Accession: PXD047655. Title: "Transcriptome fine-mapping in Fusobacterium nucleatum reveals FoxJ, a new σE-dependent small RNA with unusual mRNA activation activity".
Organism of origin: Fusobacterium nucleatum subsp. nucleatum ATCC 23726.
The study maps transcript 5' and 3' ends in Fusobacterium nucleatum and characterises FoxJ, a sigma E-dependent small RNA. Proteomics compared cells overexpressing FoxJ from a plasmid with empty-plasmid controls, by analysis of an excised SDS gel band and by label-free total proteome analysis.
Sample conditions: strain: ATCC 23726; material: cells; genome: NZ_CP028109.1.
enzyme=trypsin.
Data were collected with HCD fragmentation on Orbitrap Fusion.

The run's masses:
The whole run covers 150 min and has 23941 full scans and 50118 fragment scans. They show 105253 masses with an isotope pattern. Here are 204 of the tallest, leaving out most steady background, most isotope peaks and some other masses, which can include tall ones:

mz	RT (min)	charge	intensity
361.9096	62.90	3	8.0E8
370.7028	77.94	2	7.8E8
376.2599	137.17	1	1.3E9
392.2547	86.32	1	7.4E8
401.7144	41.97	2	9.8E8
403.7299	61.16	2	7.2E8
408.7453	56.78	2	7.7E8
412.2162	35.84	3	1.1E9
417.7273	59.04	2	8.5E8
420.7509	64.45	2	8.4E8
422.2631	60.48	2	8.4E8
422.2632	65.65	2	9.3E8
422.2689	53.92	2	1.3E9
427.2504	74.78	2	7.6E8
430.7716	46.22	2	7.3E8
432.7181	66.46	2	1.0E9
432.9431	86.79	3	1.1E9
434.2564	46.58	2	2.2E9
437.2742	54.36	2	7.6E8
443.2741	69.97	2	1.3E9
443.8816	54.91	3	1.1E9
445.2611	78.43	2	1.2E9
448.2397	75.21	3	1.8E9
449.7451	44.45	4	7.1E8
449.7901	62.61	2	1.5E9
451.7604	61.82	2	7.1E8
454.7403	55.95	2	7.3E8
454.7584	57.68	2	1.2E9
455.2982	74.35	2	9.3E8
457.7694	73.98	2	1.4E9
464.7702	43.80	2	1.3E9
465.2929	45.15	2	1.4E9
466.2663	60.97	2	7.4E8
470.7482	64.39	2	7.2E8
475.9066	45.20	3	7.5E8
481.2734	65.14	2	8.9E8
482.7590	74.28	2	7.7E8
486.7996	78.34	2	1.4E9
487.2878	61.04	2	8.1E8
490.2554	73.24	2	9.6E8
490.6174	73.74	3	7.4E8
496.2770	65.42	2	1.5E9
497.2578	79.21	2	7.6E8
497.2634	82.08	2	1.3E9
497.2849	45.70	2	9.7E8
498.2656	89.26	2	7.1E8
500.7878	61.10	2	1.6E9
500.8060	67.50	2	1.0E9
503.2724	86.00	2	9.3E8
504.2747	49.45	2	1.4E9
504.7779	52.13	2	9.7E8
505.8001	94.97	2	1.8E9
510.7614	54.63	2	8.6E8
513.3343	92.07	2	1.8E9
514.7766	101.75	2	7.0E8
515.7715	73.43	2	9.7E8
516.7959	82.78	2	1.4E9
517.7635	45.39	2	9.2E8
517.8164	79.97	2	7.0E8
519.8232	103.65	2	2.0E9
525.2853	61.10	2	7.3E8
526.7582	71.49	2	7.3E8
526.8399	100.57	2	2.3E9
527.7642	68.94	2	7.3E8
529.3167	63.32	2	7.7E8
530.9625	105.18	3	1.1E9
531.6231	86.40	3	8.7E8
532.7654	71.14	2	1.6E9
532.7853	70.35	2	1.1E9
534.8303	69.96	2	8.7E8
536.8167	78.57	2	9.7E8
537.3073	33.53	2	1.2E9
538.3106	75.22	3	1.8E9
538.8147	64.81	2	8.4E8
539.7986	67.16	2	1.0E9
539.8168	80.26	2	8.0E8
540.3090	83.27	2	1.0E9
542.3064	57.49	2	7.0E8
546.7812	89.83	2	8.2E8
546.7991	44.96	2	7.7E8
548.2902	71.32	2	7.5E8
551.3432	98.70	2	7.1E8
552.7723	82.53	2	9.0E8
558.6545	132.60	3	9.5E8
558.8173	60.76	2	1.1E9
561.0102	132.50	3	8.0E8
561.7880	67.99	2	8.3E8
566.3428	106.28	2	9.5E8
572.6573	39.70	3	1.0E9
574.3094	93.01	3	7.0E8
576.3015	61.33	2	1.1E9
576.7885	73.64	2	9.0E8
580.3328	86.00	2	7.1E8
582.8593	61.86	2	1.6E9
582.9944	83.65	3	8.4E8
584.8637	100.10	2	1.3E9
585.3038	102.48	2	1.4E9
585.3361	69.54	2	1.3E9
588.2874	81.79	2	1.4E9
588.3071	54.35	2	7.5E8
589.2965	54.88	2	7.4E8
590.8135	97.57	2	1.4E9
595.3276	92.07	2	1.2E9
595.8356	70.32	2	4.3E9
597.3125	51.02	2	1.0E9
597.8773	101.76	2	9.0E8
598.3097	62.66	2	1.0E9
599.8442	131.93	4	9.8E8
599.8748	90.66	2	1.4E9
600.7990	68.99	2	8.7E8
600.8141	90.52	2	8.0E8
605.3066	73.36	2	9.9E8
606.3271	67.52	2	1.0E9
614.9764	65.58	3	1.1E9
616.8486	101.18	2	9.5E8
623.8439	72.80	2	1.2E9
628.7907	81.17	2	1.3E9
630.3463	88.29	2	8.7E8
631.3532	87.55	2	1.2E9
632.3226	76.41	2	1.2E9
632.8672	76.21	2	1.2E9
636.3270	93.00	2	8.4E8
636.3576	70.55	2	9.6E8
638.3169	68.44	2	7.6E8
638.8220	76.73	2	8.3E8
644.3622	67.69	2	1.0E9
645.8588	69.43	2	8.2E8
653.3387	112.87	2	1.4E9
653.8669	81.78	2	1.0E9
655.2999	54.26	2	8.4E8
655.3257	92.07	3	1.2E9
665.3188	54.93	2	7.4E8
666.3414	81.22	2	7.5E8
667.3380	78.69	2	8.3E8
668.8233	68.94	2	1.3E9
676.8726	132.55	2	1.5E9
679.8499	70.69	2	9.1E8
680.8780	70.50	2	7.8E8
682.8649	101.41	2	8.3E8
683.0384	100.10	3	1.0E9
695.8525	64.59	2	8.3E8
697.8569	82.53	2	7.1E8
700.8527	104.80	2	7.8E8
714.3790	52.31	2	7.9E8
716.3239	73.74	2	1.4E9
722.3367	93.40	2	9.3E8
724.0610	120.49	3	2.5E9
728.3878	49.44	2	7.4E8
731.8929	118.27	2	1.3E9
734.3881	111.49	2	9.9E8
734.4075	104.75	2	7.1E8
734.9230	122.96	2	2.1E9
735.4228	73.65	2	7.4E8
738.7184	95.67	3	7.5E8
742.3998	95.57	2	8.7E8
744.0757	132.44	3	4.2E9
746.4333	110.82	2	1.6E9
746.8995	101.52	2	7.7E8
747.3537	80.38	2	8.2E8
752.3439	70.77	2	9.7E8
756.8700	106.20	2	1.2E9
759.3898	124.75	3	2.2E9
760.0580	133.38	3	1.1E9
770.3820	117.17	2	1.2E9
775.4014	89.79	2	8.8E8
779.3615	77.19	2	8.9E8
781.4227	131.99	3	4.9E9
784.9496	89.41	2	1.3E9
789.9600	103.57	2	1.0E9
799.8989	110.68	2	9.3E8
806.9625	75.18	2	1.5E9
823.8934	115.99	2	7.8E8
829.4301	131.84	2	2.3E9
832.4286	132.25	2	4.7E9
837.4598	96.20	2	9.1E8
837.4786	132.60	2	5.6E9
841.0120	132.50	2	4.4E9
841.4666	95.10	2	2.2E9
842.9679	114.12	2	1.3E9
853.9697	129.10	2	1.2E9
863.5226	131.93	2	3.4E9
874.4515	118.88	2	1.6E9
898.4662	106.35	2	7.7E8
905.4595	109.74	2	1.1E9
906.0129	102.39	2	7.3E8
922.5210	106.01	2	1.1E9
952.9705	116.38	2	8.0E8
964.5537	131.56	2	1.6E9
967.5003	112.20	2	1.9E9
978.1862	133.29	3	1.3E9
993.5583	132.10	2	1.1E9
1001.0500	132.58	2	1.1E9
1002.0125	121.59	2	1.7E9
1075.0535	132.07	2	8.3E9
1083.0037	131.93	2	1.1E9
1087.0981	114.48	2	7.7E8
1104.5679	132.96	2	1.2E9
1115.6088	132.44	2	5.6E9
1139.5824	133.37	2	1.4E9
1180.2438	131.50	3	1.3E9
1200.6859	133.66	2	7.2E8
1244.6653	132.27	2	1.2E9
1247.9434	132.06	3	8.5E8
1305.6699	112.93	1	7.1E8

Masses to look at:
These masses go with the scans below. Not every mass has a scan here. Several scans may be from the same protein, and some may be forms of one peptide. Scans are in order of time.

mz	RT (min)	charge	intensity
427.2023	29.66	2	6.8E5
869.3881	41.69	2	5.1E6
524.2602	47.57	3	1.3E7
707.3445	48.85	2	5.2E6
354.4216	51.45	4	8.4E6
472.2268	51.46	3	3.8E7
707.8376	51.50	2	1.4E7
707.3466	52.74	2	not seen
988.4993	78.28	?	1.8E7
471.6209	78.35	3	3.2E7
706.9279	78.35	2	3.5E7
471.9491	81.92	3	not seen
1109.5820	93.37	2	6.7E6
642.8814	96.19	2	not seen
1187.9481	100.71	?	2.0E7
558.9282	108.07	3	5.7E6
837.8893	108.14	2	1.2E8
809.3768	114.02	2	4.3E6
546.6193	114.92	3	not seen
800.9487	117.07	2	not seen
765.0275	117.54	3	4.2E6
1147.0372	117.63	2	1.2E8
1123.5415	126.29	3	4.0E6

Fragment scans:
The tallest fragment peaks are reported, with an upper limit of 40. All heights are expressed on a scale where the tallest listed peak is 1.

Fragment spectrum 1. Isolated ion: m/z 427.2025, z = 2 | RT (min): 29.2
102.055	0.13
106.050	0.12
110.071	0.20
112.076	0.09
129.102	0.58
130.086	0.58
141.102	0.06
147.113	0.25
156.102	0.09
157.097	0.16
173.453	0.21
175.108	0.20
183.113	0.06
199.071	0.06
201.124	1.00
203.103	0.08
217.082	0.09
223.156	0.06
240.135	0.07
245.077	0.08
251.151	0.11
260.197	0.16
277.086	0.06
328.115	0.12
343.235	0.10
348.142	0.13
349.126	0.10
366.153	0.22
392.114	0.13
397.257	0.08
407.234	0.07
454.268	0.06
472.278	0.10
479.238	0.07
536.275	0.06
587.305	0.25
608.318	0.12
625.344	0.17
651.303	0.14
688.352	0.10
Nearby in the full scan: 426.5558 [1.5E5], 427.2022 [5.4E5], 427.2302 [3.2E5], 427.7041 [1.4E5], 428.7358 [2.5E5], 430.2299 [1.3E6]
Fragment ions: 102.055 is Imm-E, 129.102 is y1-H2O, 130.086 is y1-NH3, 147.113 is y1, 175.108 is a2, 203.103 is b2, 260.197 is y2, 343.235 is y3-CH4SO, 392.114 is int DEM(+15.99), 407.234 is y3, 472.278 is y4-CH4SO, 536.275 is y4, 587.305 is y5-CH4SO, 651.303 is y5, 688.352 is y6-CH4SO
ID: TTDEM(+15.99)IK
How sure: uncertain, 50%
Other contenders: TTDEM(+15.99)LK - uncertain, 50%
These differ only by I and L, which have the same mass.
Source protein: Enolase (eno, Q8RI55)

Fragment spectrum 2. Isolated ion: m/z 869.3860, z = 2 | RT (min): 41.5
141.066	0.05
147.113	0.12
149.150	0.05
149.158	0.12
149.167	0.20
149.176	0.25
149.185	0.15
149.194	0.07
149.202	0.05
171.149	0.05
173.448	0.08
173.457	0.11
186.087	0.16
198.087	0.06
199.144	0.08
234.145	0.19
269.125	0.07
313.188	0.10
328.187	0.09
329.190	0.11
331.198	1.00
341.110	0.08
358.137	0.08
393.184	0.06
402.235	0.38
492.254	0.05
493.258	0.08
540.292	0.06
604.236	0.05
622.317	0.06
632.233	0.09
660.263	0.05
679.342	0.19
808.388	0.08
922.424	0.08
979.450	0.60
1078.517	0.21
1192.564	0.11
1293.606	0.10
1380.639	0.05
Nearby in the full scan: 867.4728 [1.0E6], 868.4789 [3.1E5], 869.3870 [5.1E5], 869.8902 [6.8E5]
Fragment ions: 147.113 is y1, 186.087 is b2, 234.145 is y2, 313.188 is y3-H2O, 331.198 is y3, 341.110 is b4-NH3, 358.137 is b4, 402.235 is y4, 622.317 is y6, 660.263 is b7, 679.342 is y7, 808.388 is y8, 922.424 is y9, 979.450 is y10, 1078.517 is y11, 1192.564 is y12, 1293.606 is y13, 1380.639 is y14
ID: ANGDSTNVGNEGGYAPSK
How sure: secure, 99%
Other contenders: none
Source protein: Enolase (eno, Q8RI55)

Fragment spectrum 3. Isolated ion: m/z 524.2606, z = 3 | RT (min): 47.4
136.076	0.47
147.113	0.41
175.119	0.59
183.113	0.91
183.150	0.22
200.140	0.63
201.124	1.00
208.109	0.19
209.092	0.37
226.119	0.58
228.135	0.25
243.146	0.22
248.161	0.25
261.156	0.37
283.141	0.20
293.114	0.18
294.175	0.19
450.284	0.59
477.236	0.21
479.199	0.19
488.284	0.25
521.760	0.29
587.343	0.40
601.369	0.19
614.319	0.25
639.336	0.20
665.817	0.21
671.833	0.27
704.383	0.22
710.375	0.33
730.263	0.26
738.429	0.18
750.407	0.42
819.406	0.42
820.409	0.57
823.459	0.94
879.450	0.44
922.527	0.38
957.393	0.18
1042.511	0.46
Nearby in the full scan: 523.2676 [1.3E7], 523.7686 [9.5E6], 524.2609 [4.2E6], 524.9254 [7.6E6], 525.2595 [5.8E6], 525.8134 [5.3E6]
Fragment ions: 136.076 is Imm-Y, 175.119 is y1, 201.124 is a2, 294.175 is y4(2+), 450.284 is y3, 521.760 is y7(2+), 587.343 is y4, 614.319 is y9(2+), 671.833 is y10(2+), 750.407 is y5, 879.450 is y6, 1042.511 is y7
ID: EVN(+0.98)GKYEYHFKR
How sure: probable, 90%
Other contenders: none
Source protein: Enolase (eno, Q8RI55)

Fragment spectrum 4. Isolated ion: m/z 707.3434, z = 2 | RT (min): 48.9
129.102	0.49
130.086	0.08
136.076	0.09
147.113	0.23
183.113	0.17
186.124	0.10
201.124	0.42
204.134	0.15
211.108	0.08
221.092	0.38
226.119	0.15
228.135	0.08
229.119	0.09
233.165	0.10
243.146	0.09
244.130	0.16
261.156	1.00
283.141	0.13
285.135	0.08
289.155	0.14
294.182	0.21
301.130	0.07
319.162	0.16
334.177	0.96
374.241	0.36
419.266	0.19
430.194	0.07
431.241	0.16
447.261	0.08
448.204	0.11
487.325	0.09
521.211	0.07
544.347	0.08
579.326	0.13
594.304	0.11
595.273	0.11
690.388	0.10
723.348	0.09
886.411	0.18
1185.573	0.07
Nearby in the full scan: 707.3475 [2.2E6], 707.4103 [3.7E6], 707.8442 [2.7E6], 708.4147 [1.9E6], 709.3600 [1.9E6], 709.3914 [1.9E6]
Fragment ions: 129.102 is y1-H2O, 130.086 is y1-NH3, 136.076 is Imm-Y, 147.113 is y1, 201.124 is a2, 211.108 is b2-H2O, 229.119 is b2, 294.182 is y2, 431.241 is y3, 594.304 is y4, 723.348 is y5, 886.411 is y6, 1185.573 is y9
ID: EVNGKYEYHFK
How sure: secure, 99%
Other contenders: none
Source protein: Enolase (eno, Q8RI55)

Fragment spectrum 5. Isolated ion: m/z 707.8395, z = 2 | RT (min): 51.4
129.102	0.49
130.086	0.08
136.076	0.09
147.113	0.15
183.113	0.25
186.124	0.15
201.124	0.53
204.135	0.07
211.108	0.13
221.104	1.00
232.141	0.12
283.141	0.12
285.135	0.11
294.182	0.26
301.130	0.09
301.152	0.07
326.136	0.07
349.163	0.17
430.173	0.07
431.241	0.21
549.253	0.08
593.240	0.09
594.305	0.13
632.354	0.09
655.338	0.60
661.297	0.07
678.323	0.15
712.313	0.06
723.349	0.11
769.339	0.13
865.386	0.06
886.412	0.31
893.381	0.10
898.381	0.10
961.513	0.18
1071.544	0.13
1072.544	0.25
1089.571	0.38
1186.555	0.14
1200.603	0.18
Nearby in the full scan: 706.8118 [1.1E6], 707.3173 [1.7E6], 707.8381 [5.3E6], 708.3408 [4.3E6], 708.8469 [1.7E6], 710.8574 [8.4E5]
Compared with scan 4, the neutral mass is about 0.99 Da heavier. Shared peaks include that scan's y1, y2, y3, y4, y5 and y6. Moved by the same mass: scan 4's y9 to 1186.555.
Fragment ions: 129.102 is y1-H2O, 130.086 is y1-NH3, 136.076 is Imm-Y, 147.113 is y1, 201.124 is a2, 211.108 is b2-H2O, 294.182 is y2, 301.152 is int N(+0.98)GK, 326.136 is b3-H2O, 430.173 is int EYH, 431.241 is y3, 593.240 is int YEYH, 594.305 is y4, 723.349 is y5, 886.412 is y6, 1186.555 is y9
ID: EVN(+0.98)GKYEYHFK
How sure: secure, 99%
Other contenders: none
Source protein: Enolase (eno, Q8RI55)

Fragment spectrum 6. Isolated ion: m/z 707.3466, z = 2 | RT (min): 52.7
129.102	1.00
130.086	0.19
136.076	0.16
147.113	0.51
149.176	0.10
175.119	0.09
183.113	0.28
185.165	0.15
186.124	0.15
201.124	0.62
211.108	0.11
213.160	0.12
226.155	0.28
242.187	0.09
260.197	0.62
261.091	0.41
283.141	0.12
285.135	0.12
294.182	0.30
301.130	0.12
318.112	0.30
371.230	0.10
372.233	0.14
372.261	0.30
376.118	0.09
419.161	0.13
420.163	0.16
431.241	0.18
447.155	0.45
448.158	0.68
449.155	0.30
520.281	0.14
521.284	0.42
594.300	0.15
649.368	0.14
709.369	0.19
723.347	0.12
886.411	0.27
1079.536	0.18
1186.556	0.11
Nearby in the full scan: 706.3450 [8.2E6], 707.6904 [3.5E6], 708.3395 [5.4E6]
The same precursor as scan 4, but 4 min later. Recurring here: that scan's y1, y2, y3, y4, y5 and y6.
Fragment ions: 129.102 is y1-H2O, 130.086 is y1-NH3, 136.076 is Imm-Y, 147.113 is y1, 201.124 is a2, 211.108 is b2-H2O, 294.182 is y2, 431.241 is y3, 594.300 is y4, 723.347 is y5, 886.411 is y6
ID: EVNGKYEYHFK
How sure: secure, 99%
Other contenders: none
Source protein: Enolase (eno, Q8RI55)

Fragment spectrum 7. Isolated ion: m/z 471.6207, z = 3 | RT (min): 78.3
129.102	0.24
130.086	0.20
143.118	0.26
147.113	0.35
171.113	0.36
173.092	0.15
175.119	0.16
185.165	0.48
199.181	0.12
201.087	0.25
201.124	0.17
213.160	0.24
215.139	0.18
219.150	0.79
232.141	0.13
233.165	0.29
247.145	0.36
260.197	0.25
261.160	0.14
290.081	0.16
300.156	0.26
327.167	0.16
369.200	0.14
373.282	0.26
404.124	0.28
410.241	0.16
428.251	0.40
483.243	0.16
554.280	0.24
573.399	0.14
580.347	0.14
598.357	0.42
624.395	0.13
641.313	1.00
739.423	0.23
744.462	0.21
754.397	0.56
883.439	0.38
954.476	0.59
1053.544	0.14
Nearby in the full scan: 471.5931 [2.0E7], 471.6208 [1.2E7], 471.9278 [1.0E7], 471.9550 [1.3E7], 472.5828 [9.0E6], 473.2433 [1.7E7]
Fragment ions: 129.102 is y1-H2O, 130.086 is y1-NH3, 147.113 is y1, 260.197 is y2, 300.156 is int GIE, 373.282 is y3, 410.241 is b4-H2O, 428.251 is b4, 573.399 is y5, 580.347 is b6-H2O, 598.357 is b6, 744.462 is y7
ID: KGIELGAGNSILIK
How sure: secure, 99%
Other contenders: none
Source protein: Enolase (eno, Q8RI55)
Looks chimeric with: VFIVAEISANHGR/3 at m/z 471.59, with 175.119 is y1, 232.141 is y2, 247.145 is b2, 369.200 is y3, 483.243 is y4, 554.280 is y5, 641.313 is y6, 754.397 is y7, 883.439 is y8, 954.476 is y9, 1053.544 is y10

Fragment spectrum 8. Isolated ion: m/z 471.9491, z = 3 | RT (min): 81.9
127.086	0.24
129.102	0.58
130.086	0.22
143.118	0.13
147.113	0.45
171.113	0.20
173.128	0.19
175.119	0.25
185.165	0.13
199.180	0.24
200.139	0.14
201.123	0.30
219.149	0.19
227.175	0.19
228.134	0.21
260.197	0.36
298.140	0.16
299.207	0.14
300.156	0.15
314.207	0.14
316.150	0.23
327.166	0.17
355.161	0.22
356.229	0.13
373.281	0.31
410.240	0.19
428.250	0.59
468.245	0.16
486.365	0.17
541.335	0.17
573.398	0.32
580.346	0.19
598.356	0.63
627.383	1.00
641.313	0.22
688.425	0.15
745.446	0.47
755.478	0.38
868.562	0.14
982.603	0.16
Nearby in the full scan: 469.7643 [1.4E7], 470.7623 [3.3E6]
Relative to scan 7, this peptide measures about 0.99 Da heavier. The peaks in common include that scan's b4, b6, y1, y2, y3 and y5. Shifted by that mass: scan 7's y7 to 745.446.
Fragment ions: 129.102 is y1-H2O, 130.086 is y1-NH3, 143.118 is int GI-CO, 147.113 is y1, 171.113 is int GI, 173.128 is int SI-CO, 199.180 is int IL-CO, 201.123 is int SI, 227.175 is int IL, 260.197 is y2, 298.140 is int N(+0.98)SI-H2O, 299.207 is b3, 300.156 is int GIE, 314.207 is int SIL, 316.150 is int N(+0.98)SI, 373.281 is y3, 410.240 is b4-H2O, 428.250 is b4, 486.365 is y4, 541.335 is b5, 573.398 is y5, 580.346 is b6-H2O, 598.356 is b6, 688.425 is y6, 745.446 is y7
ID: KGIELGAGN(+0.98)SILIK
How sure: secure, 99%
Other contenders: none
Source protein: Enolase (eno, Q8RI55)

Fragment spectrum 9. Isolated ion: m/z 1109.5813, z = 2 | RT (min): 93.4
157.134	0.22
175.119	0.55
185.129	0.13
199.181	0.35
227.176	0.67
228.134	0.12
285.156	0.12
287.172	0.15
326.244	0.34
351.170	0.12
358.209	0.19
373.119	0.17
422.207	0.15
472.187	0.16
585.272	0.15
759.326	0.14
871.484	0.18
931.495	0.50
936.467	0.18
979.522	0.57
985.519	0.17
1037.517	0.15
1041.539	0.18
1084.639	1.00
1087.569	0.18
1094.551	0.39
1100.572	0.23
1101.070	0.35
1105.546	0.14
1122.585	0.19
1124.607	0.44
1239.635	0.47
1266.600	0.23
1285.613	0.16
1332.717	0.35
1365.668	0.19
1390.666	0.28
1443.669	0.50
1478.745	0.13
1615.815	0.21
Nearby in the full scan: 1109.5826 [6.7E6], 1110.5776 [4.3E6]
Fragment ions: 157.134 is a2, 175.119 is y1, 185.129 is b2, 931.495 is y16(2+), 979.522 is y8, 1094.551 is y9, 1100.572 is precursor-H2O(2+), 1101.070 is precursor-NH3(2+), 1124.607 is b11, 1239.635 is b12, 1266.600 is y11, 1365.668 is y12, 1478.745 is y13
ID: AIGDRVQIVGDDLFVTNTER
How sure: probable, 90%
Other contenders: none
Source protein: Enolase (eno, Q8RI55)

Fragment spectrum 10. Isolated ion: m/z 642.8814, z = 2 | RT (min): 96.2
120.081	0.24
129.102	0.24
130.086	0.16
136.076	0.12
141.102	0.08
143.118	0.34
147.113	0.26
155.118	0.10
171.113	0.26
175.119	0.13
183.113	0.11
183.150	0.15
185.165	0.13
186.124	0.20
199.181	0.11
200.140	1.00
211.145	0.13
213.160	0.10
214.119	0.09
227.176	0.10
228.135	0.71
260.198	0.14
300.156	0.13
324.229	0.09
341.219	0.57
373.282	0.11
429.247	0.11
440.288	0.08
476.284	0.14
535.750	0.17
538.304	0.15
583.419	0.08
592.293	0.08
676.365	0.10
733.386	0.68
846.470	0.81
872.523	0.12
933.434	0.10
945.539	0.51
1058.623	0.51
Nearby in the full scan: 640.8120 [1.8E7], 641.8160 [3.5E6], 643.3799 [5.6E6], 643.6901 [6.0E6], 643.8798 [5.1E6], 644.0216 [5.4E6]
Compared with scan 7, this peptide measures about 128.09 Da lighter. Recurring here: that scan's y1, y2 and y3. Shifted by that mass: that scan's b4 to 300.156 (b3 here).
Fragment ions: 129.102 is y1-H2O, 130.086 is y1-NH3, 143.118 is a2, 147.113 is y1, 171.113 is b2, 260.198 is y2, 300.156 is b3, 373.282 is y3, 872.523 is y9
ID: GIELGAGNSILIK
How sure: secure, 99%
Other contenders: none
Source protein: Enolase (eno, Q8RI55)
Looks chimeric with: NILVIGAETLSR/2 at m/z 643.38, with 175.119 is y1, 228.135 is b2, 341.219 is b3, 440.288 is b4, 476.284 is y4, 676.365 is y6, 733.386 is y7, 846.470 is y8, 945.539 is y9, 1058.623 is y10

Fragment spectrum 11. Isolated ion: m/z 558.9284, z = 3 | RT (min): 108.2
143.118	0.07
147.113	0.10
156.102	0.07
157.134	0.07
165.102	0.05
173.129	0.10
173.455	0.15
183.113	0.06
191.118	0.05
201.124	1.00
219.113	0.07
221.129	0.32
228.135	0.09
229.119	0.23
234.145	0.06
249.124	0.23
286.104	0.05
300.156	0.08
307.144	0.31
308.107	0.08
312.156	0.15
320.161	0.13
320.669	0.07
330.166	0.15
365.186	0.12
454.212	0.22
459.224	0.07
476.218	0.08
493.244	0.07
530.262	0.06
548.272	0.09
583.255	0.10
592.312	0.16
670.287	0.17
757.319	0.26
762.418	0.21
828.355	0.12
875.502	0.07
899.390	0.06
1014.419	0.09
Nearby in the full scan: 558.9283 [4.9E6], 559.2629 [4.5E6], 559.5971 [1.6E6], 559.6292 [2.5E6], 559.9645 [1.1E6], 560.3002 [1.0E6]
Fragment ions: 147.113 is y1, 191.118 is int FA-CO, 201.124 is a2, 219.113 is int FA, 221.129 is int TF-CO, 229.119 is b2, 249.124 is int TF, 300.156 is int ALD, 307.144 is y2, 308.107 is int FC(+57.02), 312.156 is b3-H2O, 320.161 is int TFA, 330.166 is b3, 454.212 is y3, 459.224 is b4-H2O, 530.262 is b5-H2O, 548.272 is b5, 583.255 is y4, 670.287 is y5, 757.319 is y6, 828.355 is y7, 899.390 is y8, 1014.419 is y9
ID: DITFALDAASSEFC(+57.02)K
How sure: secure, 99%
Other contenders: none
Source protein: Enolase (eno, Q8RI55)

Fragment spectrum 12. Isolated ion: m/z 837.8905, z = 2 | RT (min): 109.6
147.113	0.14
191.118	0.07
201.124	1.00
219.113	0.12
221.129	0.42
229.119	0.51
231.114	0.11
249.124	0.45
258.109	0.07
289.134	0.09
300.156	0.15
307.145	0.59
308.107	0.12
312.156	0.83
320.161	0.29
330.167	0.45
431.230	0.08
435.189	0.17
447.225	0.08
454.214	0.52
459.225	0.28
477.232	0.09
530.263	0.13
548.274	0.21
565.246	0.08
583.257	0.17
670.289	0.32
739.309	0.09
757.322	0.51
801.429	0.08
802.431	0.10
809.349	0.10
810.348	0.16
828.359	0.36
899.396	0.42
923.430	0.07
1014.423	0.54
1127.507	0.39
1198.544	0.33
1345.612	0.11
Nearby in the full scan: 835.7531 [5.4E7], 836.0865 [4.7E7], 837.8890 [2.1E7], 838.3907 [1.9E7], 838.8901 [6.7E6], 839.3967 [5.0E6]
Same neutral mass as scan 11, in a different charge state. The peaks in common include scan 11's y2, y3, y4, y5, y6, y7, y8 and y9.
Fragment ions: 147.113 is y1, 191.118 is int FA-CO, 201.124 is a2, 219.113 is int FA, 221.129 is int TF-CO, 229.119 is b2, 231.114 is int TF-H2O, 249.124 is int TF, 258.109 is int DAA, 289.134 is y2-H2O, 300.156 is int ALD, 307.145 is y2, 308.107 is int FC(+57.02), 312.156 is b3-H2O, 320.161 is int TFA, 330.167 is b3, 447.225 is int FALD, 454.214 is y3, 459.225 is b4-H2O, 477.232 is b4, 530.263 is b5-H2O, 548.274 is b5, 565.246 is y4-H2O, 583.257 is y4, 670.289 is y5, 739.309 is y6-H2O, 757.322 is y6, 810.348 is y7-H2O, 828.359 is y7, 899.396 is y8, 1014.423 is y9, 1127.507 is y10, 1198.544 is y11, 1345.612 is y12
ID: DITFALDAASSEFC(+57.02)K
How sure: secure, 99%
Other contenders: none
Source protein: Enolase (eno, Q8RI55)

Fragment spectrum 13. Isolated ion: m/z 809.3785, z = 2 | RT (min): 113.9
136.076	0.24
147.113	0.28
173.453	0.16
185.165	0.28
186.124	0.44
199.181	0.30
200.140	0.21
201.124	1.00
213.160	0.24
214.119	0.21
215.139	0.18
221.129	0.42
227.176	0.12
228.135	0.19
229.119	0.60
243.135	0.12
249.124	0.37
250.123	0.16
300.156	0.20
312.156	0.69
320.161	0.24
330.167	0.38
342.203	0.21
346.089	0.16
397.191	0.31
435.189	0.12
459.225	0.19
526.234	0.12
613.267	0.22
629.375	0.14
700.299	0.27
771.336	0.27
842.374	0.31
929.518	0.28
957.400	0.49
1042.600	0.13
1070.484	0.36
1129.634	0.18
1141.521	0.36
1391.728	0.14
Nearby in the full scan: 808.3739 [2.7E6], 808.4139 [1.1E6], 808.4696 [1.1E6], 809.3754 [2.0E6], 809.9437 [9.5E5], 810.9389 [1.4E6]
Compared with scan 11, this peptide measures about 57.02 Da lighter. The peaks in common include that scan's b2, b3 and y1. Shifted by that mass: scan 11's y2 to 250.123, y3 to 397.191, y4 to 526.234, y5 to 613.267, y6 to 700.299.
Fragment ions: 147.113 is y1, 201.124 is a2, 215.139 is int IT, 221.129 is int TF-CO, 229.119 is b2, 249.124 is int TF, 250.123 is y2, 300.156 is int ALD, 312.156 is b3-H2O, 320.161 is int TFA, 330.167 is b3, 397.191 is y3, 459.225 is b4-H2O, 526.234 is y4, 613.267 is y5, 700.299 is y6, 771.336 is y7, 842.374 is y8, 957.400 is y9, 1070.484 is y10, 1141.521 is y11
ID: DITFALDAASSEFCK
How sure: secure, 99%
Other contenders: none
Source protein: Enolase (eno, Q8RI55)

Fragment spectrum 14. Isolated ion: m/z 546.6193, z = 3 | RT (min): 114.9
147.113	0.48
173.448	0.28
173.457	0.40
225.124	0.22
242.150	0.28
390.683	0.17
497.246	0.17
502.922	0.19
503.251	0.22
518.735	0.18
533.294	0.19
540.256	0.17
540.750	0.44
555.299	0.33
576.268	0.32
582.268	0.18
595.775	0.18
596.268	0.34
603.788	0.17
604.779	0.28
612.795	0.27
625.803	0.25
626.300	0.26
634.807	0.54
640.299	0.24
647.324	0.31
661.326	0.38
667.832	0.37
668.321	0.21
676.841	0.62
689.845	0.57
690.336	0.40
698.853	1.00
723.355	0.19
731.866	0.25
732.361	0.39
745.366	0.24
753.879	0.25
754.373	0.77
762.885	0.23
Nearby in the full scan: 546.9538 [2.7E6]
Fragment ions: nothing assigned
ID: unknown

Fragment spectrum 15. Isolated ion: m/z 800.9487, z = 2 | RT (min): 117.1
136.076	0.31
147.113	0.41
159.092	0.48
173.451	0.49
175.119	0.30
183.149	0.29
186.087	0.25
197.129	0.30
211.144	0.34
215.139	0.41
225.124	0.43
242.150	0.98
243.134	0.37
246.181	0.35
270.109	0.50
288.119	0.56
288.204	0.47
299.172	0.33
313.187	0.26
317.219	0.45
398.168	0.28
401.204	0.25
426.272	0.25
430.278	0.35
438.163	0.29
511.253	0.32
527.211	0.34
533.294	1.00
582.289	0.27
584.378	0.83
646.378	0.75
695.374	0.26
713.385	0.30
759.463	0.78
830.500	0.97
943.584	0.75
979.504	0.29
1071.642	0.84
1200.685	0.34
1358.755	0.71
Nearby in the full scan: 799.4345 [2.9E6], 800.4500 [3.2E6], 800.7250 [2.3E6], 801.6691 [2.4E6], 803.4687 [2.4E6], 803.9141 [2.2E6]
Fragment ions: 147.113 is y1, 186.087 is int QG, 225.124 is b2-NH3, 242.150 is b2, 246.181 is y2, 270.109 is int GTE-H2O, 288.119 is int GTE, 299.172 is b3, 313.187 is int GALA, 317.219 is y3, 401.204 is int ISEA, 511.253 is b5-H2O, 533.294 is y5, 646.378 is y6, 759.463 is y7, 830.500 is y8, 943.584 is y9, 1071.642 is y11, 1200.685 is y12, 1358.755 is y14
ID: IQGTEGALALISEAVK with an M+1 precursor
How sure: probable, 90%
Other contenders: none
Source protein: Enolase (eno, Q8RI55)

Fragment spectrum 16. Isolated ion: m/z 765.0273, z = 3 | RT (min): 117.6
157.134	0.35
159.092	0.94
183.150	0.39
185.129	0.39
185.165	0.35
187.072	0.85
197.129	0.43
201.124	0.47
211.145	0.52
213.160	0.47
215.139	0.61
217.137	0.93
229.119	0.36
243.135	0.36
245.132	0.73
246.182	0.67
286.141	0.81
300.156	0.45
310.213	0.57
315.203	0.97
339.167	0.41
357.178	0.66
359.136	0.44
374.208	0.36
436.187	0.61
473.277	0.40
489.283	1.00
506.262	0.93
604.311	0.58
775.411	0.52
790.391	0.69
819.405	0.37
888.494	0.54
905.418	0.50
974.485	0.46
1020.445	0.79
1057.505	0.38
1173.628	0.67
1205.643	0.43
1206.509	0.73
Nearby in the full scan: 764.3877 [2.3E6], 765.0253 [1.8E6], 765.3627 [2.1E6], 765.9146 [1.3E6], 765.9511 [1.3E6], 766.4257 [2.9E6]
Fragment ions: 159.092 is Imm-W, 246.182 is y2, 286.141 is int DGL, 300.156 is int LGE, 310.213 is int PIV, 357.178 is int GLGE, 359.136 is int WDG, 374.208 is b3, 473.277 is b4, 489.283 is y4, 604.311 is y5, 790.391 is y6, 905.418 is y7, 974.485 is b9, 1020.445 is y8, 1206.509 is y10
ID: YPIVSIEDGLGEDDWDGWVK
How sure: secure, 99%
Other contenders: none
Source protein: Enolase (eno, Q8RI55)

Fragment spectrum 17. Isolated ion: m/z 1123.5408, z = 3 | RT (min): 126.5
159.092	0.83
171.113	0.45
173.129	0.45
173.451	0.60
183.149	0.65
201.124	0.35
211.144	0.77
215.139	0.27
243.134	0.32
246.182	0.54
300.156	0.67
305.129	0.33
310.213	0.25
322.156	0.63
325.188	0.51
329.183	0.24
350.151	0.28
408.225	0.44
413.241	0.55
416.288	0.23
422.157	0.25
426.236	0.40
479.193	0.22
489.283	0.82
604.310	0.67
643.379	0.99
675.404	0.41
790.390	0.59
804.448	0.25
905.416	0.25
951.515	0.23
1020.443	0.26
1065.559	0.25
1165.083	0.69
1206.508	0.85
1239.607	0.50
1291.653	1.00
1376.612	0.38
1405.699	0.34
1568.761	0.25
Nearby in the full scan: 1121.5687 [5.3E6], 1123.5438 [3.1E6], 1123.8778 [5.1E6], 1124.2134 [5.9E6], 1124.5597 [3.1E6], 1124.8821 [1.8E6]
Compared with scan 16, the neutral mass is about 1075.54 Da heavier. Recurring here: that scan's y2, y4, y5, y6, y7, y8 and y10.
Fragment ions: 159.092 is Imm-W, 246.182 is y2, 300.156 is int LGE, 310.213 is int PIV, 322.156 is a2, 350.151 is b2, 422.157 is int YEE, 479.193 is b3, 489.283 is y4, 604.310 is y5, 790.390 is y6, 905.416 is y7, 1020.443 is y8, 1206.508 is y10, 1239.607 is b9, 1376.612 is y12
ID: WYEELINKYPIVSIEDGLGEDDWDGWVK
How sure: probable, 90%
Other contenders: none
Source protein: Enolase (eno, Q8RI55)

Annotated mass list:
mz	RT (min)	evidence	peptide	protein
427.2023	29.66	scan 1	TTDEM(+15.99)IK (I or L uncertain)	eno
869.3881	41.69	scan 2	ANGDSTNVGNEGGYAPSK	eno
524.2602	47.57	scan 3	EVN(+0.98)GKYEYHFKR	eno
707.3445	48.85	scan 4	EVNGKYEYHFK	eno
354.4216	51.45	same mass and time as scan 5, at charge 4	EVN(+0.98)GKYEYHFK	eno
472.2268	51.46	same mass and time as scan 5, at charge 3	EVN(+0.98)GKYEYHFK	eno
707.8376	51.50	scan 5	EVN(+0.98)GKYEYHFK	eno
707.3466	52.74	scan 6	EVNGKYEYHFK	eno
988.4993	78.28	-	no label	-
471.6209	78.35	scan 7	KGIELGAGNSILIK	eno
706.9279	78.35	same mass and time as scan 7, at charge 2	KGIELGAGNSILIK	eno
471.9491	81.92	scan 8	KGIELGAGN(+0.98)SILIK	eno
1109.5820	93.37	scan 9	AIGDRVQIVGDDLFVTNTER	eno
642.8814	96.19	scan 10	GIELGAGNSILIK	eno
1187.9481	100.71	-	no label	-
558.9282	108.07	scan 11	DITFALDAASSEFC(+57.02)K	eno
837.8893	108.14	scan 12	DITFALDAASSEFC(+57.02)K	eno
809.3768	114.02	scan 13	DITFALDAASSEFCK	eno
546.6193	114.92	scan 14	no label	-
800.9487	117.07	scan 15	IQGTEGALALISEAVK with an M+1 precursor	eno
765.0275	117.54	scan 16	YPIVSIEDGLGEDDWDGWVK	eno
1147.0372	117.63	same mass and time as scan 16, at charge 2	YPIVSIEDGLGEDDWDGWVK	eno
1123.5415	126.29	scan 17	WYEELINKYPIVSIEDGLGEDDWDGWVK	eno

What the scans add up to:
- Scans 1, 2, 3, 4, 5, 6, 7, 8, 9, 10, 11, 12, 13, 15, 16 and 17: 11 peptides of Enolase (eno, Q8RI55). These scans cover residues 195-228, 237-263, 270-304, 308-327 and 330-343 of its 434 residues.